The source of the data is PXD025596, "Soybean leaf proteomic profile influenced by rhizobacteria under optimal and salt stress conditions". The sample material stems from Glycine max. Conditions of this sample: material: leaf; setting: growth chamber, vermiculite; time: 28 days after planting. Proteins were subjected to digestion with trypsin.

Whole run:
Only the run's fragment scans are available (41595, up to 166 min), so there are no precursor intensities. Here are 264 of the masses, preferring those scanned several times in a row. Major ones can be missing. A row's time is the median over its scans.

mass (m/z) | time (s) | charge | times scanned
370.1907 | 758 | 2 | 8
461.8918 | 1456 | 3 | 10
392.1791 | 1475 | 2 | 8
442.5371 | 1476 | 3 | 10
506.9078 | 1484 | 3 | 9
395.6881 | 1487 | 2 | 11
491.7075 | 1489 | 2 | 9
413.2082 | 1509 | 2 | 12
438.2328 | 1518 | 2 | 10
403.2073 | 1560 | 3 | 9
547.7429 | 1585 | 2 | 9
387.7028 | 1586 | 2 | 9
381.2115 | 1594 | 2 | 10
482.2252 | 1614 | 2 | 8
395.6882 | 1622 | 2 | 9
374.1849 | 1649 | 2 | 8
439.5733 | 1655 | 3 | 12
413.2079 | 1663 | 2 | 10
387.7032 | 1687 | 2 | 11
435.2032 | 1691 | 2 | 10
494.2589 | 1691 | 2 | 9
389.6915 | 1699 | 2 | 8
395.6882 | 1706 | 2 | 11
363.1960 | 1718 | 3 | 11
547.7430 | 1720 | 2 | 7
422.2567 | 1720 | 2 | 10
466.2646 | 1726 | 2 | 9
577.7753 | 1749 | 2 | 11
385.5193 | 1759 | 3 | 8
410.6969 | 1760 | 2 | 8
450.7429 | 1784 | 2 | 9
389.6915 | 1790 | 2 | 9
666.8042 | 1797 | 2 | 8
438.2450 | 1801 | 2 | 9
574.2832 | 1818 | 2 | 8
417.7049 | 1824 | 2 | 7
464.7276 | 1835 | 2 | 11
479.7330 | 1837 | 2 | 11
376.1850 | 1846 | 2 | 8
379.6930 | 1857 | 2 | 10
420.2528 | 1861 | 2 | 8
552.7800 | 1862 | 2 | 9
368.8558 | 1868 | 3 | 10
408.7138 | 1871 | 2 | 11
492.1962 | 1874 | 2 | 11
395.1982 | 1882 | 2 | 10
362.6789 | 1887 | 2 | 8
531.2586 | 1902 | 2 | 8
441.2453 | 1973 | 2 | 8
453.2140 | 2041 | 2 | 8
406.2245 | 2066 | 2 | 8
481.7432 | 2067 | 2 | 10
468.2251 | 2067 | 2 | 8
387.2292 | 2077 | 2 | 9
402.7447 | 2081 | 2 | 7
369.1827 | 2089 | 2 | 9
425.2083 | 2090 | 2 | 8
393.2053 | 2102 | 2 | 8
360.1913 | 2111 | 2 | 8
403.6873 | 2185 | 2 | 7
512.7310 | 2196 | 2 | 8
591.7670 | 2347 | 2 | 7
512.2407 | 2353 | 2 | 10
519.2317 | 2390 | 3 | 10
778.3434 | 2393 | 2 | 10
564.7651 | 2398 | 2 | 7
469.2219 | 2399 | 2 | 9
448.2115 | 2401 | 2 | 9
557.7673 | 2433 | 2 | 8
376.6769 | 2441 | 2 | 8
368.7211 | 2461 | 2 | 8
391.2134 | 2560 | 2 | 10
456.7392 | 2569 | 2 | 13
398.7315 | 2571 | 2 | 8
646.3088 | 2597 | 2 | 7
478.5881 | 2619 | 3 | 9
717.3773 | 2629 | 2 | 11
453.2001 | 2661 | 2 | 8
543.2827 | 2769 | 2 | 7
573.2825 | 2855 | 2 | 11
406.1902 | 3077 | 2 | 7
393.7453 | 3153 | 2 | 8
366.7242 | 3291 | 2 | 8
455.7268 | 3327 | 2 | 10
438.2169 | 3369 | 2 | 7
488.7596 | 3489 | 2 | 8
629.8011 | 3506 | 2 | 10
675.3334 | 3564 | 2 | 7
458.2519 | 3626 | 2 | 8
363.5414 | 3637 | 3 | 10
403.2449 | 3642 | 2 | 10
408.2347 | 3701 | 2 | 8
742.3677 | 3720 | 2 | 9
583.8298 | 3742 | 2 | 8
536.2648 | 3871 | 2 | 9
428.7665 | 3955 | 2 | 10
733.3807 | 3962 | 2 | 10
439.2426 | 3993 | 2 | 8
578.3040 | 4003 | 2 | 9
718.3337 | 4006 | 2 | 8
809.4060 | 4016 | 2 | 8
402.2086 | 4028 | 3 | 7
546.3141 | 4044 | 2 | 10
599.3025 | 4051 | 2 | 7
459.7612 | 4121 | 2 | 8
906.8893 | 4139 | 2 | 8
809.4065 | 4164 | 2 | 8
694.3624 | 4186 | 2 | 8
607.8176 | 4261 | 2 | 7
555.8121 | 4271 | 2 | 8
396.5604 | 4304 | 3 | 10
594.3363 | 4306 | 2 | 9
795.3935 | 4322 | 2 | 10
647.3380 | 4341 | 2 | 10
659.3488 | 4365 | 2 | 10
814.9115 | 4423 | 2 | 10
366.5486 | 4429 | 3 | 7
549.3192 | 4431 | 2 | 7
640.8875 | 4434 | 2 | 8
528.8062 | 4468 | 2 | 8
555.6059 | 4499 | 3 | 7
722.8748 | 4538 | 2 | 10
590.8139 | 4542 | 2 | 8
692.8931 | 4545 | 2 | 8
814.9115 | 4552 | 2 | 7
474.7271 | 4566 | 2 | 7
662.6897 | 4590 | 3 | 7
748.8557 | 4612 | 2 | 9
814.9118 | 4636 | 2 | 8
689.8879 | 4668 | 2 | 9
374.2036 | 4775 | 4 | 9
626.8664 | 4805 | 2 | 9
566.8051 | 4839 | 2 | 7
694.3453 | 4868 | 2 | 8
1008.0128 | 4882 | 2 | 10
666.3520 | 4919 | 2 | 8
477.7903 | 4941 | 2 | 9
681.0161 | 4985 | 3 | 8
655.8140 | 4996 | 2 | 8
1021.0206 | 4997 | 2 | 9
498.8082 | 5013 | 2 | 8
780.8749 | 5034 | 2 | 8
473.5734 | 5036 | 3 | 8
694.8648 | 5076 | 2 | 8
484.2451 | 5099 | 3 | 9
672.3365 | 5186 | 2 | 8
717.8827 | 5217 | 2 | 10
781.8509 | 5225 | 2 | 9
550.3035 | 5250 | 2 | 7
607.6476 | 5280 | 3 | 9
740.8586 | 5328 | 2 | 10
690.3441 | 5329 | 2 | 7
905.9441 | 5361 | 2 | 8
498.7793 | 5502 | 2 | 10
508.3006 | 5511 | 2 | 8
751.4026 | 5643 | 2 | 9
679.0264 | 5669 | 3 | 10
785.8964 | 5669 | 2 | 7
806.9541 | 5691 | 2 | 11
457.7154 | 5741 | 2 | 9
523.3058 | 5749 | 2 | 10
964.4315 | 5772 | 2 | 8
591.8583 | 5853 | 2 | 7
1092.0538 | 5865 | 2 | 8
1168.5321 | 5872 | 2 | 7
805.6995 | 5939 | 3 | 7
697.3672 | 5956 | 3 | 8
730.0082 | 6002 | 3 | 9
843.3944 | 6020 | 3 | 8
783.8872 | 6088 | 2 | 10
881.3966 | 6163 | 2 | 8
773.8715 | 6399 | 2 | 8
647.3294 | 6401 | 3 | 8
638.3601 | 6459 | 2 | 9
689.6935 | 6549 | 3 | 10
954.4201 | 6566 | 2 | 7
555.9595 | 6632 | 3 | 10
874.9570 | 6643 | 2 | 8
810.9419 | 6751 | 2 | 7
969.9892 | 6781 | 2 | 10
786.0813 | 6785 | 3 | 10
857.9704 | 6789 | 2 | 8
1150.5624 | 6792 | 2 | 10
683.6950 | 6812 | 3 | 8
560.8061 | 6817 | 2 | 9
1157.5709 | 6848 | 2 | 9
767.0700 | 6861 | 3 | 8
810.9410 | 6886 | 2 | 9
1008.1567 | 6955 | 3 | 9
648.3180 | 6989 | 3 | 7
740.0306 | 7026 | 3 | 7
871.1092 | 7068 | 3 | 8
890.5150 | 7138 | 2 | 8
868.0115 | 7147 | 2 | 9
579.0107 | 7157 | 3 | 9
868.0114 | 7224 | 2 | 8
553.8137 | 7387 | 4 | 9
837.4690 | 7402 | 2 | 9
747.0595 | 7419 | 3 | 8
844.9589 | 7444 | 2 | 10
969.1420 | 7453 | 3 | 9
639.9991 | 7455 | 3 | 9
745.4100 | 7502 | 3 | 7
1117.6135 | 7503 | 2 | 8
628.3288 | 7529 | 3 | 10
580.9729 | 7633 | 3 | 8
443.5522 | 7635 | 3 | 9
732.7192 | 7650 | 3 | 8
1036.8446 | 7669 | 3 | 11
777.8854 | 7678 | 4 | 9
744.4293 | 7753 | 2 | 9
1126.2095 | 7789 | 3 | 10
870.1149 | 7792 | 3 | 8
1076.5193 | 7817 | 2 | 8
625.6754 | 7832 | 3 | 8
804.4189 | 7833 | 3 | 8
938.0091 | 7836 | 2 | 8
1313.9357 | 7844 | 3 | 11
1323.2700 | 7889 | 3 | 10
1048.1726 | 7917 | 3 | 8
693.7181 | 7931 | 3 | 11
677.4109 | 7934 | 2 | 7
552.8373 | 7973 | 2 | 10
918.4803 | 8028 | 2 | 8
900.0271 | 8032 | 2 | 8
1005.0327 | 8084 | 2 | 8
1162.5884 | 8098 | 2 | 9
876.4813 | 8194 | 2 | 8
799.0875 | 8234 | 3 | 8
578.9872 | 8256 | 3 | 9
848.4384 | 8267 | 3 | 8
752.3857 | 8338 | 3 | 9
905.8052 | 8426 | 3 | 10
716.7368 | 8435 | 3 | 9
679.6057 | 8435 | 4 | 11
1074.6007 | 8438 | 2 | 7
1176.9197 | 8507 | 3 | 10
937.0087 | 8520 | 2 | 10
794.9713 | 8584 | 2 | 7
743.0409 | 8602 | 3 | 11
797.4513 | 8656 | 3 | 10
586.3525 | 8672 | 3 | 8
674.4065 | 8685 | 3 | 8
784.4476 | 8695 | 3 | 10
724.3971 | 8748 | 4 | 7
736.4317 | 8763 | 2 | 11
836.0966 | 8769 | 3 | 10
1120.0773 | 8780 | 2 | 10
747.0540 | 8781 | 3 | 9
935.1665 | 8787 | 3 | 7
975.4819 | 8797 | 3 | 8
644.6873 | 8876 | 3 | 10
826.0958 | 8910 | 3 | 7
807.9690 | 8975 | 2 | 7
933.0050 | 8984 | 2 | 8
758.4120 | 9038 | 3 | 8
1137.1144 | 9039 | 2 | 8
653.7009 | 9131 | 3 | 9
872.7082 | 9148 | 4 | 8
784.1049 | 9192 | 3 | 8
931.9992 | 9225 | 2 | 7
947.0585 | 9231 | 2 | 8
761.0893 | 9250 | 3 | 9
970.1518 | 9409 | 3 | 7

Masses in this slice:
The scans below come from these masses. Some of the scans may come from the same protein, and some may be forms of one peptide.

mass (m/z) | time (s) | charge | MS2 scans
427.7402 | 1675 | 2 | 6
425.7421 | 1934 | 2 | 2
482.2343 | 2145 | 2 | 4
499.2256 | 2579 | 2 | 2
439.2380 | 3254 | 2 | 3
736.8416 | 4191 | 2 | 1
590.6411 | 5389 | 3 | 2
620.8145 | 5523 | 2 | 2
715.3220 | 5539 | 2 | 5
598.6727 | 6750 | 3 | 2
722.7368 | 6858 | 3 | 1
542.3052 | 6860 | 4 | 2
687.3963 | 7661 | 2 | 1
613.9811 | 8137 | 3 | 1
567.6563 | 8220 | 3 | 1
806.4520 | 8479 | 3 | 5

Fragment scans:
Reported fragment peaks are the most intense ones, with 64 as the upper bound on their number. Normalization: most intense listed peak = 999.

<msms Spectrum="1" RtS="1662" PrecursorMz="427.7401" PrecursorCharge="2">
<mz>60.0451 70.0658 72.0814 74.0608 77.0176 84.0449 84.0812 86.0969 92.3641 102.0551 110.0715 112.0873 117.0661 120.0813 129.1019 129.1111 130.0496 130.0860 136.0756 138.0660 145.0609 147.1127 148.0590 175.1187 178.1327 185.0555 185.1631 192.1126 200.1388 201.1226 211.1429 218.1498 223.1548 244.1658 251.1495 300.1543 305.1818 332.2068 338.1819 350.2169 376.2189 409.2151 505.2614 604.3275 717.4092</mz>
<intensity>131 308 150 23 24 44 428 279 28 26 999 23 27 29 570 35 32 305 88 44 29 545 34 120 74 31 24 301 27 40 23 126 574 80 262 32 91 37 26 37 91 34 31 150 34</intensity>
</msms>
Peak annotations:
147.11 y1
218.15 y2
305.18 y3
376.22 y4
505.26 y5
604.33 y6
717.41 y7
251.15 b2
350.22 b3
129.10 y1-H2O
130.09 y1-NH3
200.14 y2-H2O
201.12 y2-NH3
332.21 b3-H2O
223.15 a2
300.15 VEA internal
60.05 imm. S
72.08 imm. V
84.04 imm. E-H2O
84.08 imm. K-NH3
86.10 imm. L/I
102.06 imm. E
110.07 imm. H
Suggested sequence: HIVEASAK
Reliability: almost certain, 99%
Other candidates: none

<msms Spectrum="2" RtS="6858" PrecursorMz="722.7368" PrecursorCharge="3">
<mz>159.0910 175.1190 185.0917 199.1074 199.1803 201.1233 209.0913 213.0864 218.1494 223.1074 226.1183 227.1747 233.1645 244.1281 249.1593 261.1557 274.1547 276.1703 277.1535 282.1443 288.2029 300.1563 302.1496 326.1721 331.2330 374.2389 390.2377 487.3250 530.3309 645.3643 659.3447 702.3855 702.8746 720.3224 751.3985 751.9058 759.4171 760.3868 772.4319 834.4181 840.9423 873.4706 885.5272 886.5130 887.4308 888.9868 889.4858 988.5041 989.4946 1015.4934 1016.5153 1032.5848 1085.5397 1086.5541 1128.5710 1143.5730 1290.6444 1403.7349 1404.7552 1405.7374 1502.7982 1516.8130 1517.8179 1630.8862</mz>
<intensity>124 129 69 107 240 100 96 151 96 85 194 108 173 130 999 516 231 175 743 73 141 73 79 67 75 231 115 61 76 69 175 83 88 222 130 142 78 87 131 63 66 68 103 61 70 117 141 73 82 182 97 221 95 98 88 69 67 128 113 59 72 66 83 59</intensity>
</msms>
Peak annotations:
261.16 y2
374.24 y3
487.33 y4
645.36 y10²⁺
751.40 y12²⁺
888.99 y14²⁺
277.15 b2
390.24 b3
1404.76 b11
702.87 b11²⁺
244.13 y2-NH3
249.16 a2
751.91 y12²⁺ iso1
889.49 y14²⁺ iso1
Suggested sequence: YLIFKPDREELFQILNK
Reliability: almost certain, 99%
Other candidates: none

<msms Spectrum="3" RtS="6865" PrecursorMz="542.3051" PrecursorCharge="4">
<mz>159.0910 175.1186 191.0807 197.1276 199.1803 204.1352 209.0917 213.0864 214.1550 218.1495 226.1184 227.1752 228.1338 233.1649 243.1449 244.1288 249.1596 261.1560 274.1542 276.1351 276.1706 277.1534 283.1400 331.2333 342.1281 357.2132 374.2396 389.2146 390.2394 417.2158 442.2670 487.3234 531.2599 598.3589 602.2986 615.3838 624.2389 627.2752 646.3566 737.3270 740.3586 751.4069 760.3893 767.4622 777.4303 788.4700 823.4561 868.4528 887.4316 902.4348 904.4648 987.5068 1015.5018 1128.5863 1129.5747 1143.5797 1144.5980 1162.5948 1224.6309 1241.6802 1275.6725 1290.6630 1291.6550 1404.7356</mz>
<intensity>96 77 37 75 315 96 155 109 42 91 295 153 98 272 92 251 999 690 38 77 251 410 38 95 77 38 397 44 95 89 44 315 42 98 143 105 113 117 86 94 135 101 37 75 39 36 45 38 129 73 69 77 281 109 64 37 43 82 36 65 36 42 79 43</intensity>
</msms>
The same neutral mass as scan 2, at another charge and at about the same time. Recurring here: that scan's b2, b3, b11, y2, y3, y4 and y12²⁺.
Peak annotations:
261.16 y2
374.24 y3
487.32 y4
615.38 y5
751.41 y12²⁺
277.15 b2
390.24 b3
1291.66 b10
1404.74 b11
243.14 y2-H2O
244.13 y2-NH3
357.21 y3-NH3
598.36 y5-NH3
1144.60 b9-H2O
249.16 a2
199.18 LI-CO internal
213.09 PD internal
227.18 LI internal
228.13 LN internal
276.14 FQ internal
276.17 FK internal
627.28 PDREE internal
740.36 PDREEL internal
Suggested sequence: YLIFKPDREELFQILNK
Reliability: almost certain, 99%
Other candidates: none

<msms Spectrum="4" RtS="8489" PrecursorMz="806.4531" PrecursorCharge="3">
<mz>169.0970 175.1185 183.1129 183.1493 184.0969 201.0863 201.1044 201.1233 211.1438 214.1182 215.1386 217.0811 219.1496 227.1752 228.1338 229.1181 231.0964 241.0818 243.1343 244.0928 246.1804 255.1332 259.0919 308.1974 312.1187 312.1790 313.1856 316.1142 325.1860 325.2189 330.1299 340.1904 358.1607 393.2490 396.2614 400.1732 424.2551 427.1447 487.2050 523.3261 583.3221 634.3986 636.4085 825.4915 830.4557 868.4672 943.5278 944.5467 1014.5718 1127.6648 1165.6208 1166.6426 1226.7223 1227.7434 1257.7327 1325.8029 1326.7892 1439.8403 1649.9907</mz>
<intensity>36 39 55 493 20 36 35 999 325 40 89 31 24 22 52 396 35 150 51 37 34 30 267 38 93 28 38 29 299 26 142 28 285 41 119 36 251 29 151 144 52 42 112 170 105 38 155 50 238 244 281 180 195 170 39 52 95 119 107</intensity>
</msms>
Peak annotations:
246.18 y2
393.25 y3
830.46 y7
943.53 y8
1014.57 y9
1127.66 y10
1226.72 y11
1325.80 y12
1439.84 y13
1649.99 y15
825.49 y15²⁺
229.12 b2
358.16 b3
487.21 b4
201.12 a2
169.10 AP internal
183.15 PL-CO internal
201.09 EA internal
211.14 PL internal
214.12 NV internal
215.14 IE-CO internal
228.13 IN internal
231.10 EE-CO internal
241.08 EE-H2O internal
243.13 IE internal
259.09 EE internal
308.20 PLP internal
312.12 EEA-H2O internal
313.19 NVV internal
325.19 PIN internal
330.13 EEA internal
424.26 PINV internal
523.33 PINVV internal
636.41 PINVVL internal
Suggested sequence: DIEEAPLPINVVLAINHSVFVK
Reliability: almost certain, 99%
Other candidates: none

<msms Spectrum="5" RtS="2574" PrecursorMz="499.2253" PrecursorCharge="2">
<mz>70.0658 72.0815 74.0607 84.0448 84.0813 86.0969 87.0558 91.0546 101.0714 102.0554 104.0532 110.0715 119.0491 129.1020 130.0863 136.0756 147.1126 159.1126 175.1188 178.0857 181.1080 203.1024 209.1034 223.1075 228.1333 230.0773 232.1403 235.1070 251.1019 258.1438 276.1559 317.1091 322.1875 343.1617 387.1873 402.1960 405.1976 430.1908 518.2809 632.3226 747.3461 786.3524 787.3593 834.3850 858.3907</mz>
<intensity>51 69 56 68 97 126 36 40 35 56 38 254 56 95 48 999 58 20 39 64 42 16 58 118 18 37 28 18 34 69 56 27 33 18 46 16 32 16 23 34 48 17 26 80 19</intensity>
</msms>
Peak annotations:
147.11 y1
276.16 y2
405.20 y3
518.28 y4
632.32 y5
747.35 y6
834.39 y7
251.10 b2
129.10 y1-H2O
130.09 y1-NH3
258.14 y2-H2O
387.19 y3-H2O
223.11 a2
228.13 NL internal
230.08 DN internal
317.11 SDN internal
343.16 DNL internal
430.19 SDNL internal
84.04 imm. E-H2O
84.08 imm. K-NH3
86.10 imm. L/I
87.06 imm. N
102.06 imm. E
136.08 imm. Y
Suggested sequence: YSDNLEEK
Reliability: almost certain, 99%
Other candidates: none

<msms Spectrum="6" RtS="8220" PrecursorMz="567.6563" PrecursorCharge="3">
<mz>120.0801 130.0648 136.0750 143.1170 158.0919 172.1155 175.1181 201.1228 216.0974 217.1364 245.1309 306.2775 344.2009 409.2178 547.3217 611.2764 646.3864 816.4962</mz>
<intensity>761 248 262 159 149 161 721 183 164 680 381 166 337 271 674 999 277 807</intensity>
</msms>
Peak annotations:
175.12 y1
547.32 y5
646.39 y6
816.50 y8
216.10 b2
158.09 y1-NH3
Suggested sequence: SQGSIEALVGLVTTVAR
Reliability: highly likely, 90%
Other candidates: none

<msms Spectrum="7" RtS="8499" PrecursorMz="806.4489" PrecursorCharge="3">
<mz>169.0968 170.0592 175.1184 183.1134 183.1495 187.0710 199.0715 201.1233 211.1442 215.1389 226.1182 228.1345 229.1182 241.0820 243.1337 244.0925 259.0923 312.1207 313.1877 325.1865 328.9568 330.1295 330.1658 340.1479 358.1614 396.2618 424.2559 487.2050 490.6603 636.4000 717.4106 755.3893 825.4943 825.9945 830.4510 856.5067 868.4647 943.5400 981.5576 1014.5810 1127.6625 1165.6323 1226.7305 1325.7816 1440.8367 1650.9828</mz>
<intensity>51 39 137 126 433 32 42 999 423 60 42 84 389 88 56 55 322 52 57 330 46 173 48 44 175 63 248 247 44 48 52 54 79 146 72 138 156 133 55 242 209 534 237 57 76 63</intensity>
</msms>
Same precursor as scan 4 and at about the same time. Recurring here: that scan's b3, b4, y7, y8, y9, y10, y11 and y15²⁺.
Peak annotations:
830.45 y7
943.54 y8
1014.58 y9
1127.66 y10
1226.73 y11
825.49 y15²⁺
229.12 b2
358.16 b3
487.21 b4
340.15 b3-H2O
201.12 a2
330.17 a3
169.10 AP internal
183.15 PL-CO internal
211.14 PL internal
215.14 IE-CO internal
228.13 IN internal
241.08 EE-H2O internal
243.13 IE internal
259.09 EE internal
312.12 EEA-H2O internal
313.19 NVV internal
325.19 PIN internal
330.13 EEA internal
424.26 PINV internal
825.99 y15²⁺ iso1
Suggested sequence: DIEEAPLPINVVLAINHSVFVK
Reliability: highly likely, 90%
Other candidates: none

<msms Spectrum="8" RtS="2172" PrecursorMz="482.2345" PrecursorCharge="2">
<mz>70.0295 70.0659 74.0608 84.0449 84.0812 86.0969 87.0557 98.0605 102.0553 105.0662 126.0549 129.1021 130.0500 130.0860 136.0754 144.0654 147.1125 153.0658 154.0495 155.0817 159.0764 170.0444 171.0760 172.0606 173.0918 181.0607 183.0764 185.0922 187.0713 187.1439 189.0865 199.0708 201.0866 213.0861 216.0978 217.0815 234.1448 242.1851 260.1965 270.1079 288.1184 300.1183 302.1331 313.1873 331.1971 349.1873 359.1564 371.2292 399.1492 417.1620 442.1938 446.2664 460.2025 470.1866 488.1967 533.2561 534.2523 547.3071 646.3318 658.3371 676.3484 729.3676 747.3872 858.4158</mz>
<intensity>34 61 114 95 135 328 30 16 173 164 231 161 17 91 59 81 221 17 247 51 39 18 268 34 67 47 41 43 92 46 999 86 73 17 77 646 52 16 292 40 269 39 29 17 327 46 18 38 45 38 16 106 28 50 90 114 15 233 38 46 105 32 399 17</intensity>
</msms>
Peak annotations:
147.11 y1
234.14 y2
331.20 y3
533.26 y5
747.39 y7
217.08 b2
129.10 y1-H2O
130.09 y1-NH3
313.19 y3-H2O
199.07 b2-H2O
300.12 b3-H2O
102.06 a1
189.09 a2
185.09 PS internal
213.09 DP internal
70.07 imm. P
74.06 imm. T
84.04 imm. E-H2O
84.08 imm. K-NH3
86.10 imm. L/I
Suggested sequence: ESTLSDPSK
Reliability: almost certain, 98%
Other candidates: none

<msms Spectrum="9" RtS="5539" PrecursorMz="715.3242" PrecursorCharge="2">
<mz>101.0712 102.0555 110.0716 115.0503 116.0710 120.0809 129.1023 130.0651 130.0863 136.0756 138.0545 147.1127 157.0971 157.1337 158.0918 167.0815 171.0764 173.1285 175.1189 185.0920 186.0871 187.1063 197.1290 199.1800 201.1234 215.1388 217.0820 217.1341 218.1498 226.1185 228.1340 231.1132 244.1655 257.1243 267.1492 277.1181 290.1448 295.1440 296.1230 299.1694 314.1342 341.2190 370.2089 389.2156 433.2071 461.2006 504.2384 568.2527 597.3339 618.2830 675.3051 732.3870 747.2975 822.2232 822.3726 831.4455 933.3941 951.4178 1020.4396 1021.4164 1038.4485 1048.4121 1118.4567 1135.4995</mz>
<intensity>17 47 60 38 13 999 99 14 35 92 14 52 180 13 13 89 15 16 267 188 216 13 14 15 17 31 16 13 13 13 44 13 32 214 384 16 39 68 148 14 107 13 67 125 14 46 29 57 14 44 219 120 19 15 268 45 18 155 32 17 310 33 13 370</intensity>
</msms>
Peak annotations:
175.12 y1
290.14 y2
389.22 y3
504.24 y4
618.28 y5
675.31 y6
822.37 y7
951.42 y8
1038.45 y9
1135.50 y10
568.25 y10²⁺
295.14 b2
158.09 y1-NH3
1020.44 y9-H2O
1021.42 y9-NH3
267.15 a2
157.10 PS-CO internal
167.08 PS-H2O internal
185.09 PS internal
217.08 SE internal
277.12 EF internal
296.12 PSE-H2O internal
314.13 PSE internal
461.20 FPSE internal
102.06 imm. E
120.08 imm. F
Suggested sequence: FFPSEFGNDVDR
Reliability: almost certain, 99%
Other candidates: none

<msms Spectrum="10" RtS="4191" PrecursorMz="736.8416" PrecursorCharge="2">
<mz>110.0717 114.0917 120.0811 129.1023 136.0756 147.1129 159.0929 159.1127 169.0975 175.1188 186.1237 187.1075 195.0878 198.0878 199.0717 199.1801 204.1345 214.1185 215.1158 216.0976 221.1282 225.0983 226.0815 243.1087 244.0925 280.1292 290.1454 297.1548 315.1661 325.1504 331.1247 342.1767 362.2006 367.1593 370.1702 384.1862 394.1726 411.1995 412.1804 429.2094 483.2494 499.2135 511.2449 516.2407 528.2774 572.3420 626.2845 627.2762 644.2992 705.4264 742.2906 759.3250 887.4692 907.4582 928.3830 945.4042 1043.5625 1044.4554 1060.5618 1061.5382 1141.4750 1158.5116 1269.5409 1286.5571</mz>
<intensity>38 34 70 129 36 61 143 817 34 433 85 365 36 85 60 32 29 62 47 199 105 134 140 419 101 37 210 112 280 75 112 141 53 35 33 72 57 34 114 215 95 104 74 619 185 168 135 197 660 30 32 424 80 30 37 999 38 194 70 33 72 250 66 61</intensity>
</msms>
Peak annotations:
175.12 y1
290.15 y2
516.24 y4
644.30 y5
759.33 y6
945.40 y7
1158.51 y9
187.11 b2
315.17 b3
429.21 b4
528.28 b5
499.21 y4-NH3
626.28 y5-H2O
627.28 y5-NH3
928.38 y7-NH3
1269.54 y10-NH3
169.10 b2-H2O
297.15 b3-H2O
411.20 b4-H2O
412.18 b4-NH3
159.11 a2
186.12 NV-CO internal
214.12 NV internal
215.12 QN-CO internal
216.10 DQ-CO internal
243.11 QN internal
244.09 DQ internal
342.18 VQN internal
159.09 imm. W
Suggested sequence: SVQNVWDQPEDR
Reliability: almost certain, 99%
Other candidates: none

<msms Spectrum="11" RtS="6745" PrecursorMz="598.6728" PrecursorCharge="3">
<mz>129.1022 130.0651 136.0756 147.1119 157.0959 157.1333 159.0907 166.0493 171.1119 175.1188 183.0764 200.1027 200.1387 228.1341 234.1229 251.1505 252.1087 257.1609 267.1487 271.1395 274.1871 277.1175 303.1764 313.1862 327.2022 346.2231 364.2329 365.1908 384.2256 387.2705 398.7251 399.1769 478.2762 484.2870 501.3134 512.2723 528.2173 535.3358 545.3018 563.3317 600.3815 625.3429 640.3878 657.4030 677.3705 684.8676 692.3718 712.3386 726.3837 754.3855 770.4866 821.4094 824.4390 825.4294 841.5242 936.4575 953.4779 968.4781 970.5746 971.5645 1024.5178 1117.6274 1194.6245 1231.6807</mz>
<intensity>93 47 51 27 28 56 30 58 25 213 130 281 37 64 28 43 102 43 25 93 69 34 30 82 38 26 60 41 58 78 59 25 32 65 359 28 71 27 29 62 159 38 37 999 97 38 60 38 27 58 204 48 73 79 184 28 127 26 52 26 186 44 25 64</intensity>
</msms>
Peak annotations:
175.12 y1
274.19 y2
387.27 y3
501.31 y4
600.38 y5
657.40 y6
770.49 y7
841.52 y8
970.57 y9
1117.63 y10
1231.68 y11
684.87 y12²⁺
200.10 b2
313.19 b3
563.33 b5
677.37 b6
824.44 b7
953.48 b8
1024.52 b9
1194.62 b11
257.16 y2-NH3
484.29 y4-NH3
183.08 b2-NH3
936.46 b8-NH3
535.34 a5
129.10 GV-CO internal
157.10 GV internal
171.11 LG internal
251.15 IH internal
252.11 HN internal
271.14 GVN internal
277.12 FE internal
327.20 VNL internal
364.23 LIH internal
365.19 IHN internal
384.23 LGVN internal
399.18 HNF internal
478.28 LIHN internal
528.22 HNFE internal
Suggested sequence: AQLIHNFEALGVNLVR
Reliability: almost certain, 99%
Other candidates: none
Probable co-eluting peptide: GGLFEFIEQR/2 at m/z 598.31, with b3 228.13, y2 303.18, y4 545.30, y5 692.37, y6 821.41, y7 968.48

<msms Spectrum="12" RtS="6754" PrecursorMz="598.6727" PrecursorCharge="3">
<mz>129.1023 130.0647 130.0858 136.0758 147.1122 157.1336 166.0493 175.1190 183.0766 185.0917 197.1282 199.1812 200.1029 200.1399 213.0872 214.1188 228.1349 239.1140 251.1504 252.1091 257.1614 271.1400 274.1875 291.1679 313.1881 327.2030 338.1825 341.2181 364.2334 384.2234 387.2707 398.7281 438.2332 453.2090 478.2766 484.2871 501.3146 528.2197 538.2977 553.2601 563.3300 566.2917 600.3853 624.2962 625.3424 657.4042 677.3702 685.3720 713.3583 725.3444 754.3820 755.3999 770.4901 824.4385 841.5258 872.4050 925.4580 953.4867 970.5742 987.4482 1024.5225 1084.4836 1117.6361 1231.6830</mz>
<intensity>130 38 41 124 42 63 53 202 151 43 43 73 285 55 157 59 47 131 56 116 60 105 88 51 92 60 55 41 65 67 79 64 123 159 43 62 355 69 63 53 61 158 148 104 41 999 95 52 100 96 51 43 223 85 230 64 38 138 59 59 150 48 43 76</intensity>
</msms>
Same precursor as scan 11 and at about the same time. Shared peaks include scan 11's y4, y5, y6, y7, y8, y9, y10 and y11.
Peak annotations:
175.12 y1
274.19 y2
387.27 y3
501.31 y4
600.39 y5
657.40 y6
770.49 y7
841.53 y8
970.57 y9
1117.64 y10
1231.68 y11
200.10 b2
313.19 b3
563.33 b5
677.37 b6
824.44 b7
953.49 b8
1024.52 b9
257.16 y2-NH3
484.29 y4-NH3
183.08 b2-NH3
200.14 NL-CO internal
214.12 VN internal
228.13 NL internal
251.15 IH internal
252.11 HN internal
271.14 GVN internal
327.20 VNL internal
341.22 ALGV internal
364.23 LIH internal
384.22 LGVN internal
478.28 LIHN internal
528.22 HNFE internal
Suggested sequence: AQLIHNFEALGVNLVR
Reliability: almost certain, 99%
Other candidates: none

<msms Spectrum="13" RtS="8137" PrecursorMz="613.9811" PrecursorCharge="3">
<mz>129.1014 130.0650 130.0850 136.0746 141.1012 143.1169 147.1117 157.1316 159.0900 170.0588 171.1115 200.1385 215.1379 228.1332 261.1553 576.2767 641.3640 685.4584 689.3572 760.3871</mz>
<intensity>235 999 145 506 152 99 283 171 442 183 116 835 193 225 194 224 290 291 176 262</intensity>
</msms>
Peak annotations:
147.11 y1
261.16 y2
576.28 y4
689.36 y5
760.39 y6
228.13 b2
129.10 y1-H2O
130.09 y1-NH3
200.14 a2
143.12 VA-CO internal
171.11 VA internal
136.07 imm. Y
159.09 imm. W
Suggested sequence: NIYSFNELVALWENK
Reliability: highly likely, 90%
Other candidates: none

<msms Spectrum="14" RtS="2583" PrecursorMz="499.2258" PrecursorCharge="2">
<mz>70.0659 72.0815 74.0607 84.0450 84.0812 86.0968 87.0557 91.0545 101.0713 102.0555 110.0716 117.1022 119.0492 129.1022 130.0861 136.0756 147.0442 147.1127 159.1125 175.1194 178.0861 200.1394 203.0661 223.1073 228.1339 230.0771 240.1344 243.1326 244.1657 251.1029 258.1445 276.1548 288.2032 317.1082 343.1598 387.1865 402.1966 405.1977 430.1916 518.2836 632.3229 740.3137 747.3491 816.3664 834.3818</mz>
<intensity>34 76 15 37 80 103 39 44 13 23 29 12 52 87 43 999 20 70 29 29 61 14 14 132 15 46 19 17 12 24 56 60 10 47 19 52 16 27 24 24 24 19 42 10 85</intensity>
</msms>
The same precursor as scan 5 and at about the same time. Recurring here: that scan's b2, y1, y2, y3, y4, y5, y6 and y7.
Peak annotations:
147.11 y1
276.15 y2
405.20 y3
518.28 y4
632.32 y5
747.35 y6
834.38 y7
251.10 b2
129.10 y1-H2O
130.09 y1-NH3
258.14 y2-H2O
387.19 y3-H2O
816.37 y7-H2O
223.11 a2
200.14 NL-CO internal
203.07 SD internal
228.13 NL internal
230.08 DN internal
243.13 LE internal
317.11 SDN internal
343.16 DNL internal
430.19 SDNL internal
84.05 imm. E-H2O
84.08 imm. K-NH3
86.10 imm. L/I
87.06 imm. N
102.06 imm. E
136.08 imm. Y
Suggested sequence: YSDNLEEK
Reliability: almost certain, 99%
Other candidates: none

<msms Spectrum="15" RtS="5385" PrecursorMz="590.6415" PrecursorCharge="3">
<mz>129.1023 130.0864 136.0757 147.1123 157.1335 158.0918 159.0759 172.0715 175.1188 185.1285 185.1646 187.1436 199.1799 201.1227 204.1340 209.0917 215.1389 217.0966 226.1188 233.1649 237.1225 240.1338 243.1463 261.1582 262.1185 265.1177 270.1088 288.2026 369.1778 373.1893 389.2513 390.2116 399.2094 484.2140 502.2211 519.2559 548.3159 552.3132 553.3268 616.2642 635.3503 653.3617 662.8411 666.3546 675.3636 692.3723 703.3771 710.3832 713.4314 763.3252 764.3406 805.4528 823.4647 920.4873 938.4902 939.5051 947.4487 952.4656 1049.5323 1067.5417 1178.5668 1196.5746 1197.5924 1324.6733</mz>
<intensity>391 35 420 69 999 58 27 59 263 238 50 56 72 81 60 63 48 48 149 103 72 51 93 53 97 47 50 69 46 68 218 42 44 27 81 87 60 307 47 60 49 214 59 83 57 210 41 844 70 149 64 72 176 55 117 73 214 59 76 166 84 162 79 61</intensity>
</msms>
Peak annotations:
175.12 y1
288.20 y2
389.25 y3
552.31 y4
653.36 y5
710.38 y6
823.46 y7
938.49 y8
1067.54 y9
1196.57 y10
1324.67 y11
662.84 y11²⁺
185.13 b2
703.38 b6
947.45 b8
158.09 y1-NH3
635.35 y5-H2O
692.37 y6-H2O
805.45 y7-H2O
920.49 y8-H2O
1049.53 y9-H2O
1178.57 y10-H2O
157.13 a2
159.08 GT internal
187.14 TI-CO internal
215.14 TI internal
233.16 IF-CO internal
237.12 TY-CO internal
243.15 NK internal
261.16 IF internal
262.12 FN internal
265.12 TY internal
390.21 FNK internal
519.26 FNKE internal
136.08 imm. Y
Suggested sequence: AIFNKEEDIGTYTIR
Reliability: almost certain, 99%
Other candidates: none

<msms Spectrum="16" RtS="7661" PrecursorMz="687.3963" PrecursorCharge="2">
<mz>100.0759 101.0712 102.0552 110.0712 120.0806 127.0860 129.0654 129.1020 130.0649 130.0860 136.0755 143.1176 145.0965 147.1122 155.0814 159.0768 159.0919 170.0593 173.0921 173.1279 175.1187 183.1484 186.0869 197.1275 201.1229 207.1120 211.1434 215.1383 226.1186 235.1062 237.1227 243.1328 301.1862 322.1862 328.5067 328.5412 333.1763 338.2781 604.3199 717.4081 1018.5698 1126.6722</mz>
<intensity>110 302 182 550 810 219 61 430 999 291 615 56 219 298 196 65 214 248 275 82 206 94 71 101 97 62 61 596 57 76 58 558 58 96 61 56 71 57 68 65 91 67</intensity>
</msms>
Peak annotations:
147.11 y1
333.18 y3
604.32 y6
717.41 y7
1018.57 y10
243.13 b2
129.10 y1-H2O
130.09 y1-NH3
215.14 a2
102.06 imm. E
Suggested sequence: LELSTLLSALGEK
Reliability: almost certain, 99%
Other candidates: none

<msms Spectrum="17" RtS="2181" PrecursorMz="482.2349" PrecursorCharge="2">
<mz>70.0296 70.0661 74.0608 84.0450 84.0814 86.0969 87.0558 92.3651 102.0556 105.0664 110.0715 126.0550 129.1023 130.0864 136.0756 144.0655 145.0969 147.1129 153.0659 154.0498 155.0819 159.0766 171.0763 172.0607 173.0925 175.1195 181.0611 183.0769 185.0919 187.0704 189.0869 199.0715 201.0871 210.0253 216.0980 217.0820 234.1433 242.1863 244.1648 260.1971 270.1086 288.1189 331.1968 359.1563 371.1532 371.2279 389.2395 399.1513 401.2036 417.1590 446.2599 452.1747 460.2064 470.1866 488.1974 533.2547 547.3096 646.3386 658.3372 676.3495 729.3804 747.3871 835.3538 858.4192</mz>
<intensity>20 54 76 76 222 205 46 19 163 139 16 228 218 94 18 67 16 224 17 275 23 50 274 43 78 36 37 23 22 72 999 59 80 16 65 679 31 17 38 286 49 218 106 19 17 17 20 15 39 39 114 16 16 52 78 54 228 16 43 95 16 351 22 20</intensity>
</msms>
Same precursor as scan 8 and at about the same time. Shared peaks include scan 8's b2, y1, y2, y3, y5 and y7.
Peak annotations:
147.11 y1
234.14 y2
331.20 y3
533.25 y5
646.34 y6
747.39 y7
217.08 b2
129.10 y1-H2O
130.09 y1-NH3
729.38 y7-H2O
199.07 b2-H2O
102.06 a1
189.09 a2
185.09 PS internal
70.07 imm. P
74.06 imm. T
84.05 imm. E-H2O
84.08 imm. K-NH3
86.10 imm. L/I
Suggested sequence: ESTLSDPSK
Reliability: highly likely, 85%
Other candidates: none
Probable co-eluting peptide: SQAETGEIK/2 at m/z 481.74, with b2 216.10, y2 260.20, y3 389.24, y4 446.26, y5 547.31, y6 676.35

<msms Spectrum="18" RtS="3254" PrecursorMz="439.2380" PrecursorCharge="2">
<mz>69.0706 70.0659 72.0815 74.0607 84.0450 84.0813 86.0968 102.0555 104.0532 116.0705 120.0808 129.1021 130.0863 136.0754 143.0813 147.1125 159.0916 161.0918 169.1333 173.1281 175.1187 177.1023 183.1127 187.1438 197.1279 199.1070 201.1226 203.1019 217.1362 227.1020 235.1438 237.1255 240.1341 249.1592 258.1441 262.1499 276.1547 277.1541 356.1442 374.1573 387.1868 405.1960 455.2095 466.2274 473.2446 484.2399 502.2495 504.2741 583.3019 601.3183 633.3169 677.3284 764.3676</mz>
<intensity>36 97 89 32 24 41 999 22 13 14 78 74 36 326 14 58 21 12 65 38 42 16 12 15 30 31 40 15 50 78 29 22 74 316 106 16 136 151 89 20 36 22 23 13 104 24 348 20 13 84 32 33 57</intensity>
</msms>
Peak annotations:
147.11 y1
276.15 y2
405.20 y3
502.25 y4
601.32 y5
277.15 b2
129.10 y1-H2O
130.09 y1-NH3
258.14 y2-H2O
387.19 y3-H2O
484.24 y4-H2O
583.30 y5-H2O
249.16 a2
169.13 VP-CO internal
197.13 VP internal
199.11 PE-CO internal
227.10 PE internal
356.14 PEE internal
455.21 VPEE internal
70.07 imm. P
72.08 imm. V
84.05 imm. E-H2O
84.08 imm. K-NH3
86.10 imm. L/I
102.06 imm. E
136.08 imm. Y
Suggested sequence: IYVPEEK
Reliability: almost certain, 99%
Other candidates: none

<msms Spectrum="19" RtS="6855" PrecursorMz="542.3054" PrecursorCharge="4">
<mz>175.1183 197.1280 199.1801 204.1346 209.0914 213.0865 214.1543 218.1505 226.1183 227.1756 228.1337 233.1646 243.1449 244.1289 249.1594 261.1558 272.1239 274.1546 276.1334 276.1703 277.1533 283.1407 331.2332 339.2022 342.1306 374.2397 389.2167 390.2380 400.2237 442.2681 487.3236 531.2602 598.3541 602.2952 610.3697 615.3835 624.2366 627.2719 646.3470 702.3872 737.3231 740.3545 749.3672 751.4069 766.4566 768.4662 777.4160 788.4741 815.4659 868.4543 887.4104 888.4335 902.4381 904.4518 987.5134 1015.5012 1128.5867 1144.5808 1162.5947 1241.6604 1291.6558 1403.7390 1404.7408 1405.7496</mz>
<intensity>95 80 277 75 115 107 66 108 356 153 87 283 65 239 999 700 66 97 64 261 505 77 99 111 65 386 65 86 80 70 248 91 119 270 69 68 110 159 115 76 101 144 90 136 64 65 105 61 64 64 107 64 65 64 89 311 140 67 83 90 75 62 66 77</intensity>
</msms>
The same precursor as scan 3 and at about the same time. Recurring here: scan 3's b3, b10, b11, y2, y3, y4, y5 and y12²⁺.
Peak annotations:
261.16 y2
374.24 y3
487.32 y4
615.38 y5
751.41 y12²⁺
815.47 y13²⁺
277.15 b2
390.24 b3
1291.66 b10
646.35 b10²⁺
1404.74 b11
243.14 y2-H2O
244.13 y2-NH3
598.35 y5-NH3
249.16 a2
199.18 LI-CO internal
213.09 PD internal
227.18 LI internal
228.13 LN internal
276.13 FQ internal
276.17 FK internal
389.22 LFQ internal
627.27 PDREE internal
740.35 PDREEL internal
1405.75 b11 iso1
Suggested sequence: YLIFKPDREELFQILNK
Reliability: almost certain, 99%
Other candidates: none

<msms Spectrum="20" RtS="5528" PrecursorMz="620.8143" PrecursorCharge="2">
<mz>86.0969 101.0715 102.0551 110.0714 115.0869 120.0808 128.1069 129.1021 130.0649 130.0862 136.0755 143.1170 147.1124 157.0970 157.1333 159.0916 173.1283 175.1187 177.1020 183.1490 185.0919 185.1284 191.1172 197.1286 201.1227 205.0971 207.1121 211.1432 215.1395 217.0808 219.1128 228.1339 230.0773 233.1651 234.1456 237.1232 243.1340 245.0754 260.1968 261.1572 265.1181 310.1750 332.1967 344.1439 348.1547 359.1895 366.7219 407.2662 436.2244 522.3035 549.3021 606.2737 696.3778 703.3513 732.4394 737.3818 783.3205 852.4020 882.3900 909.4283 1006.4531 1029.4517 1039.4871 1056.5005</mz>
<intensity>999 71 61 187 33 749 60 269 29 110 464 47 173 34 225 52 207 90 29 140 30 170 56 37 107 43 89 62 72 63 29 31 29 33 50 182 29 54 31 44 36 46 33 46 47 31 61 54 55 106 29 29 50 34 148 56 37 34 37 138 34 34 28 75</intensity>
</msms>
Peak annotations:
147.11 y1
260.20 y2
407.27 y3
737.38 y6
852.40 y7
909.43 y8
1056.50 y9
185.13 b2
332.20 b3
129.10 y1-H2O
130.09 y1-NH3
157.13 a2
177.10 FG-CO internal
191.12 AF-CO internal
205.10 FG internal
217.08 SE internal
219.11 AF internal
230.08 DN internal
233.17 FI-CO internal
261.16 FI internal
86.10 imm. L/I
102.06 imm. E
120.08 imm. F
Suggested sequence: LAFGDNSEFIK
Reliability: almost certain, 99%
Other candidates: none

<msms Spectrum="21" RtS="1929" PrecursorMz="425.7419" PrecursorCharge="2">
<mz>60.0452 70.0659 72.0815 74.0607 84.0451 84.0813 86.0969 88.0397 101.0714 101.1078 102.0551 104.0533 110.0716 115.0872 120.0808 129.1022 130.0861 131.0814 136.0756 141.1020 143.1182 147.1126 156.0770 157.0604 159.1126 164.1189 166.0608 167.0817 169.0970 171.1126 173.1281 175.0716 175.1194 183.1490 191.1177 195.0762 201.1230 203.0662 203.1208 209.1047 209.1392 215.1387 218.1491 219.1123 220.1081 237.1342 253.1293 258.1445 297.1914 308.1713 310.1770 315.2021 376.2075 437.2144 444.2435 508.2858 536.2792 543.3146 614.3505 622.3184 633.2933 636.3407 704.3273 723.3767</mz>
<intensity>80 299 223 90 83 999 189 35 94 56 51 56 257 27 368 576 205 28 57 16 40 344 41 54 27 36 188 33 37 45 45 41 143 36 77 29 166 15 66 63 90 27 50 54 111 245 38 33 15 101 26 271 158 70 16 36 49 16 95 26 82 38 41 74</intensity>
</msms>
Peak annotations:
147.11 y1
218.15 y2
315.20 y3
444.24 y4
543.31 y5
614.35 y6
376.21 y7²⁺
237.13 b2
308.17 b3
536.28 b5
129.10 y1-H2O
130.09 y1-NH3
201.12 y2-NH3
297.19 y3-H2O
209.14 a2
508.29 a5
437.21 HAVE internal
70.07 imm. P
72.08 imm. V
84.05 imm. E-H2O
84.08 imm. K-NH3
101.11 imm. K
102.06 imm. E
110.07 imm. H
Suggested sequence: VHAVEPAK
Reliability: almost certain, 99%
Other candidates: none

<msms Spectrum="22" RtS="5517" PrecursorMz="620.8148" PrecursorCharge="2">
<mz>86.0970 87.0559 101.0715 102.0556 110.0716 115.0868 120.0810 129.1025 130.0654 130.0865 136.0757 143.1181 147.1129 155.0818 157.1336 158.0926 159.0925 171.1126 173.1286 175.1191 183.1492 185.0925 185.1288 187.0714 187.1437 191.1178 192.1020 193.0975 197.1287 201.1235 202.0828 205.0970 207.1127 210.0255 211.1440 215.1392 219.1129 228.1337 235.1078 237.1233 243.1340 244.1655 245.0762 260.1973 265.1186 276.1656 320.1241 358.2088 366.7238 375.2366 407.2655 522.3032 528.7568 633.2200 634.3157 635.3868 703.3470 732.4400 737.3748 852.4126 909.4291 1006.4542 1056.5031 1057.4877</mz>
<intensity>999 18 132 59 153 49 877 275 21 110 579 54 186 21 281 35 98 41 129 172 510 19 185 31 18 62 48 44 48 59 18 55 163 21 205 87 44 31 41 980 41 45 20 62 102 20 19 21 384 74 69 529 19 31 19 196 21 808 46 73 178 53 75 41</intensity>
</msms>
Same precursor as scan 20 and at about the same time. Recurring here: that scan's b2, y1, y2, y3, y7, y8 and y9.
Peak annotations:
147.11 y1
260.20 y2
407.27 y3
852.41 y7
909.43 y8
1056.50 y9
528.76 y9²⁺
185.13 b2
129.10 y1-H2O
130.09 y1-NH3
157.13 a2
320.12 FGD internal
86.10 imm. L/I
87.06 imm. N
102.06 imm. E
120.08 imm. F
Suggested sequence: LAFGDNSEFIK
Reliability: almost certain, 99%
Other candidates: none

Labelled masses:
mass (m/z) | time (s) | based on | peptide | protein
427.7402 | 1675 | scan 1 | HIVEASAK | NmrA-like domain-containing protein (I1K7Q8)
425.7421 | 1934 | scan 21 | VHAVEPAK | NmrA-like domain-containing protein (I1K7Q8)
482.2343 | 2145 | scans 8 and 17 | ESTLSDPSK | NmrA-like domain-containing protein (I1K7Q8)
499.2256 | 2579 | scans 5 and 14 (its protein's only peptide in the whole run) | YSDNLEEK | Cytochrome b561 domain-containing protein (A0A0R0GNA8) (rests on one peptide)
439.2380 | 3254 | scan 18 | IYVPEEK | NmrA-like domain-containing protein (I1K7Q8)
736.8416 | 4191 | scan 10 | SVQNVWDQPEDR | Cyanobacterial aminoacyl-tRNA synthetase CAAD domain-containing protein (C6SZL8)
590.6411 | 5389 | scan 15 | AIFNKEEDIGTYTIR | NmrA-like domain-containing protein (I1K7Q8)
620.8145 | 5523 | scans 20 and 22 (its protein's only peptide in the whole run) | LAFGDNSEFIK | Aspartate aminotransferase (A0A0R0JTF7) (rests on one peptide)
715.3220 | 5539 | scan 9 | FFPSEFGNDVDR | NmrA-like domain-containing protein (I1K7Q8)
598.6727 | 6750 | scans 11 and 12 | AQLIHNFEALGVNLVR | NmrA-like domain-containing protein (I1K7Q8)
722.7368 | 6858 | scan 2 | YLIFKPDREELFQILNK | Cyanobacterial aminoacyl-tRNA synthetase CAAD domain-containing protein (C6SZL8)
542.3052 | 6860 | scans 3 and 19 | YLIFKPDREELFQILNK | Cyanobacterial aminoacyl-tRNA synthetase CAAD domain-containing protein (C6SZL8)
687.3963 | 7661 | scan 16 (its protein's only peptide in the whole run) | LELSTLLSALGEK | 65-kDa microtubule-associated protein 1 (K7M4F5) (rests on one peptide)
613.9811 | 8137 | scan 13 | NIYSFNELVALWENK | NmrA-like domain-containing protein (I1K7Q8)
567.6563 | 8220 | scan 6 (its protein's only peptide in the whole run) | SQGSIEALVGLVTTVAR | Signal recognition particle subunit SRP72 (I1K3J0) (rests on one peptide)
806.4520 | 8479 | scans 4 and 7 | DIEEAPLPINVVLAINHSVFVK | NmrA-like domain-containing protein (I1K7Q8)

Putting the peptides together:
- Scans 1, 4, 7, 8, 9, 11, 12, 13, 15, 17, 18 and 21: 9 peptides of NmrA-like domain-containing protein (LOC100813308, I1K7Q8). These scans cover residues 19-26, 37-61, 108-127, 188-202, 221-235, 243-249 and 253-274 of its 310 residues.
- Scans 2, 3, 10 and 19: 2 peptides of Cyanobacterial aminoacyl-tRNA synthetase CAAD domain-containing protein (C6SZL8). These scans cover residues 61-72 and 121-137 of its 145 residues.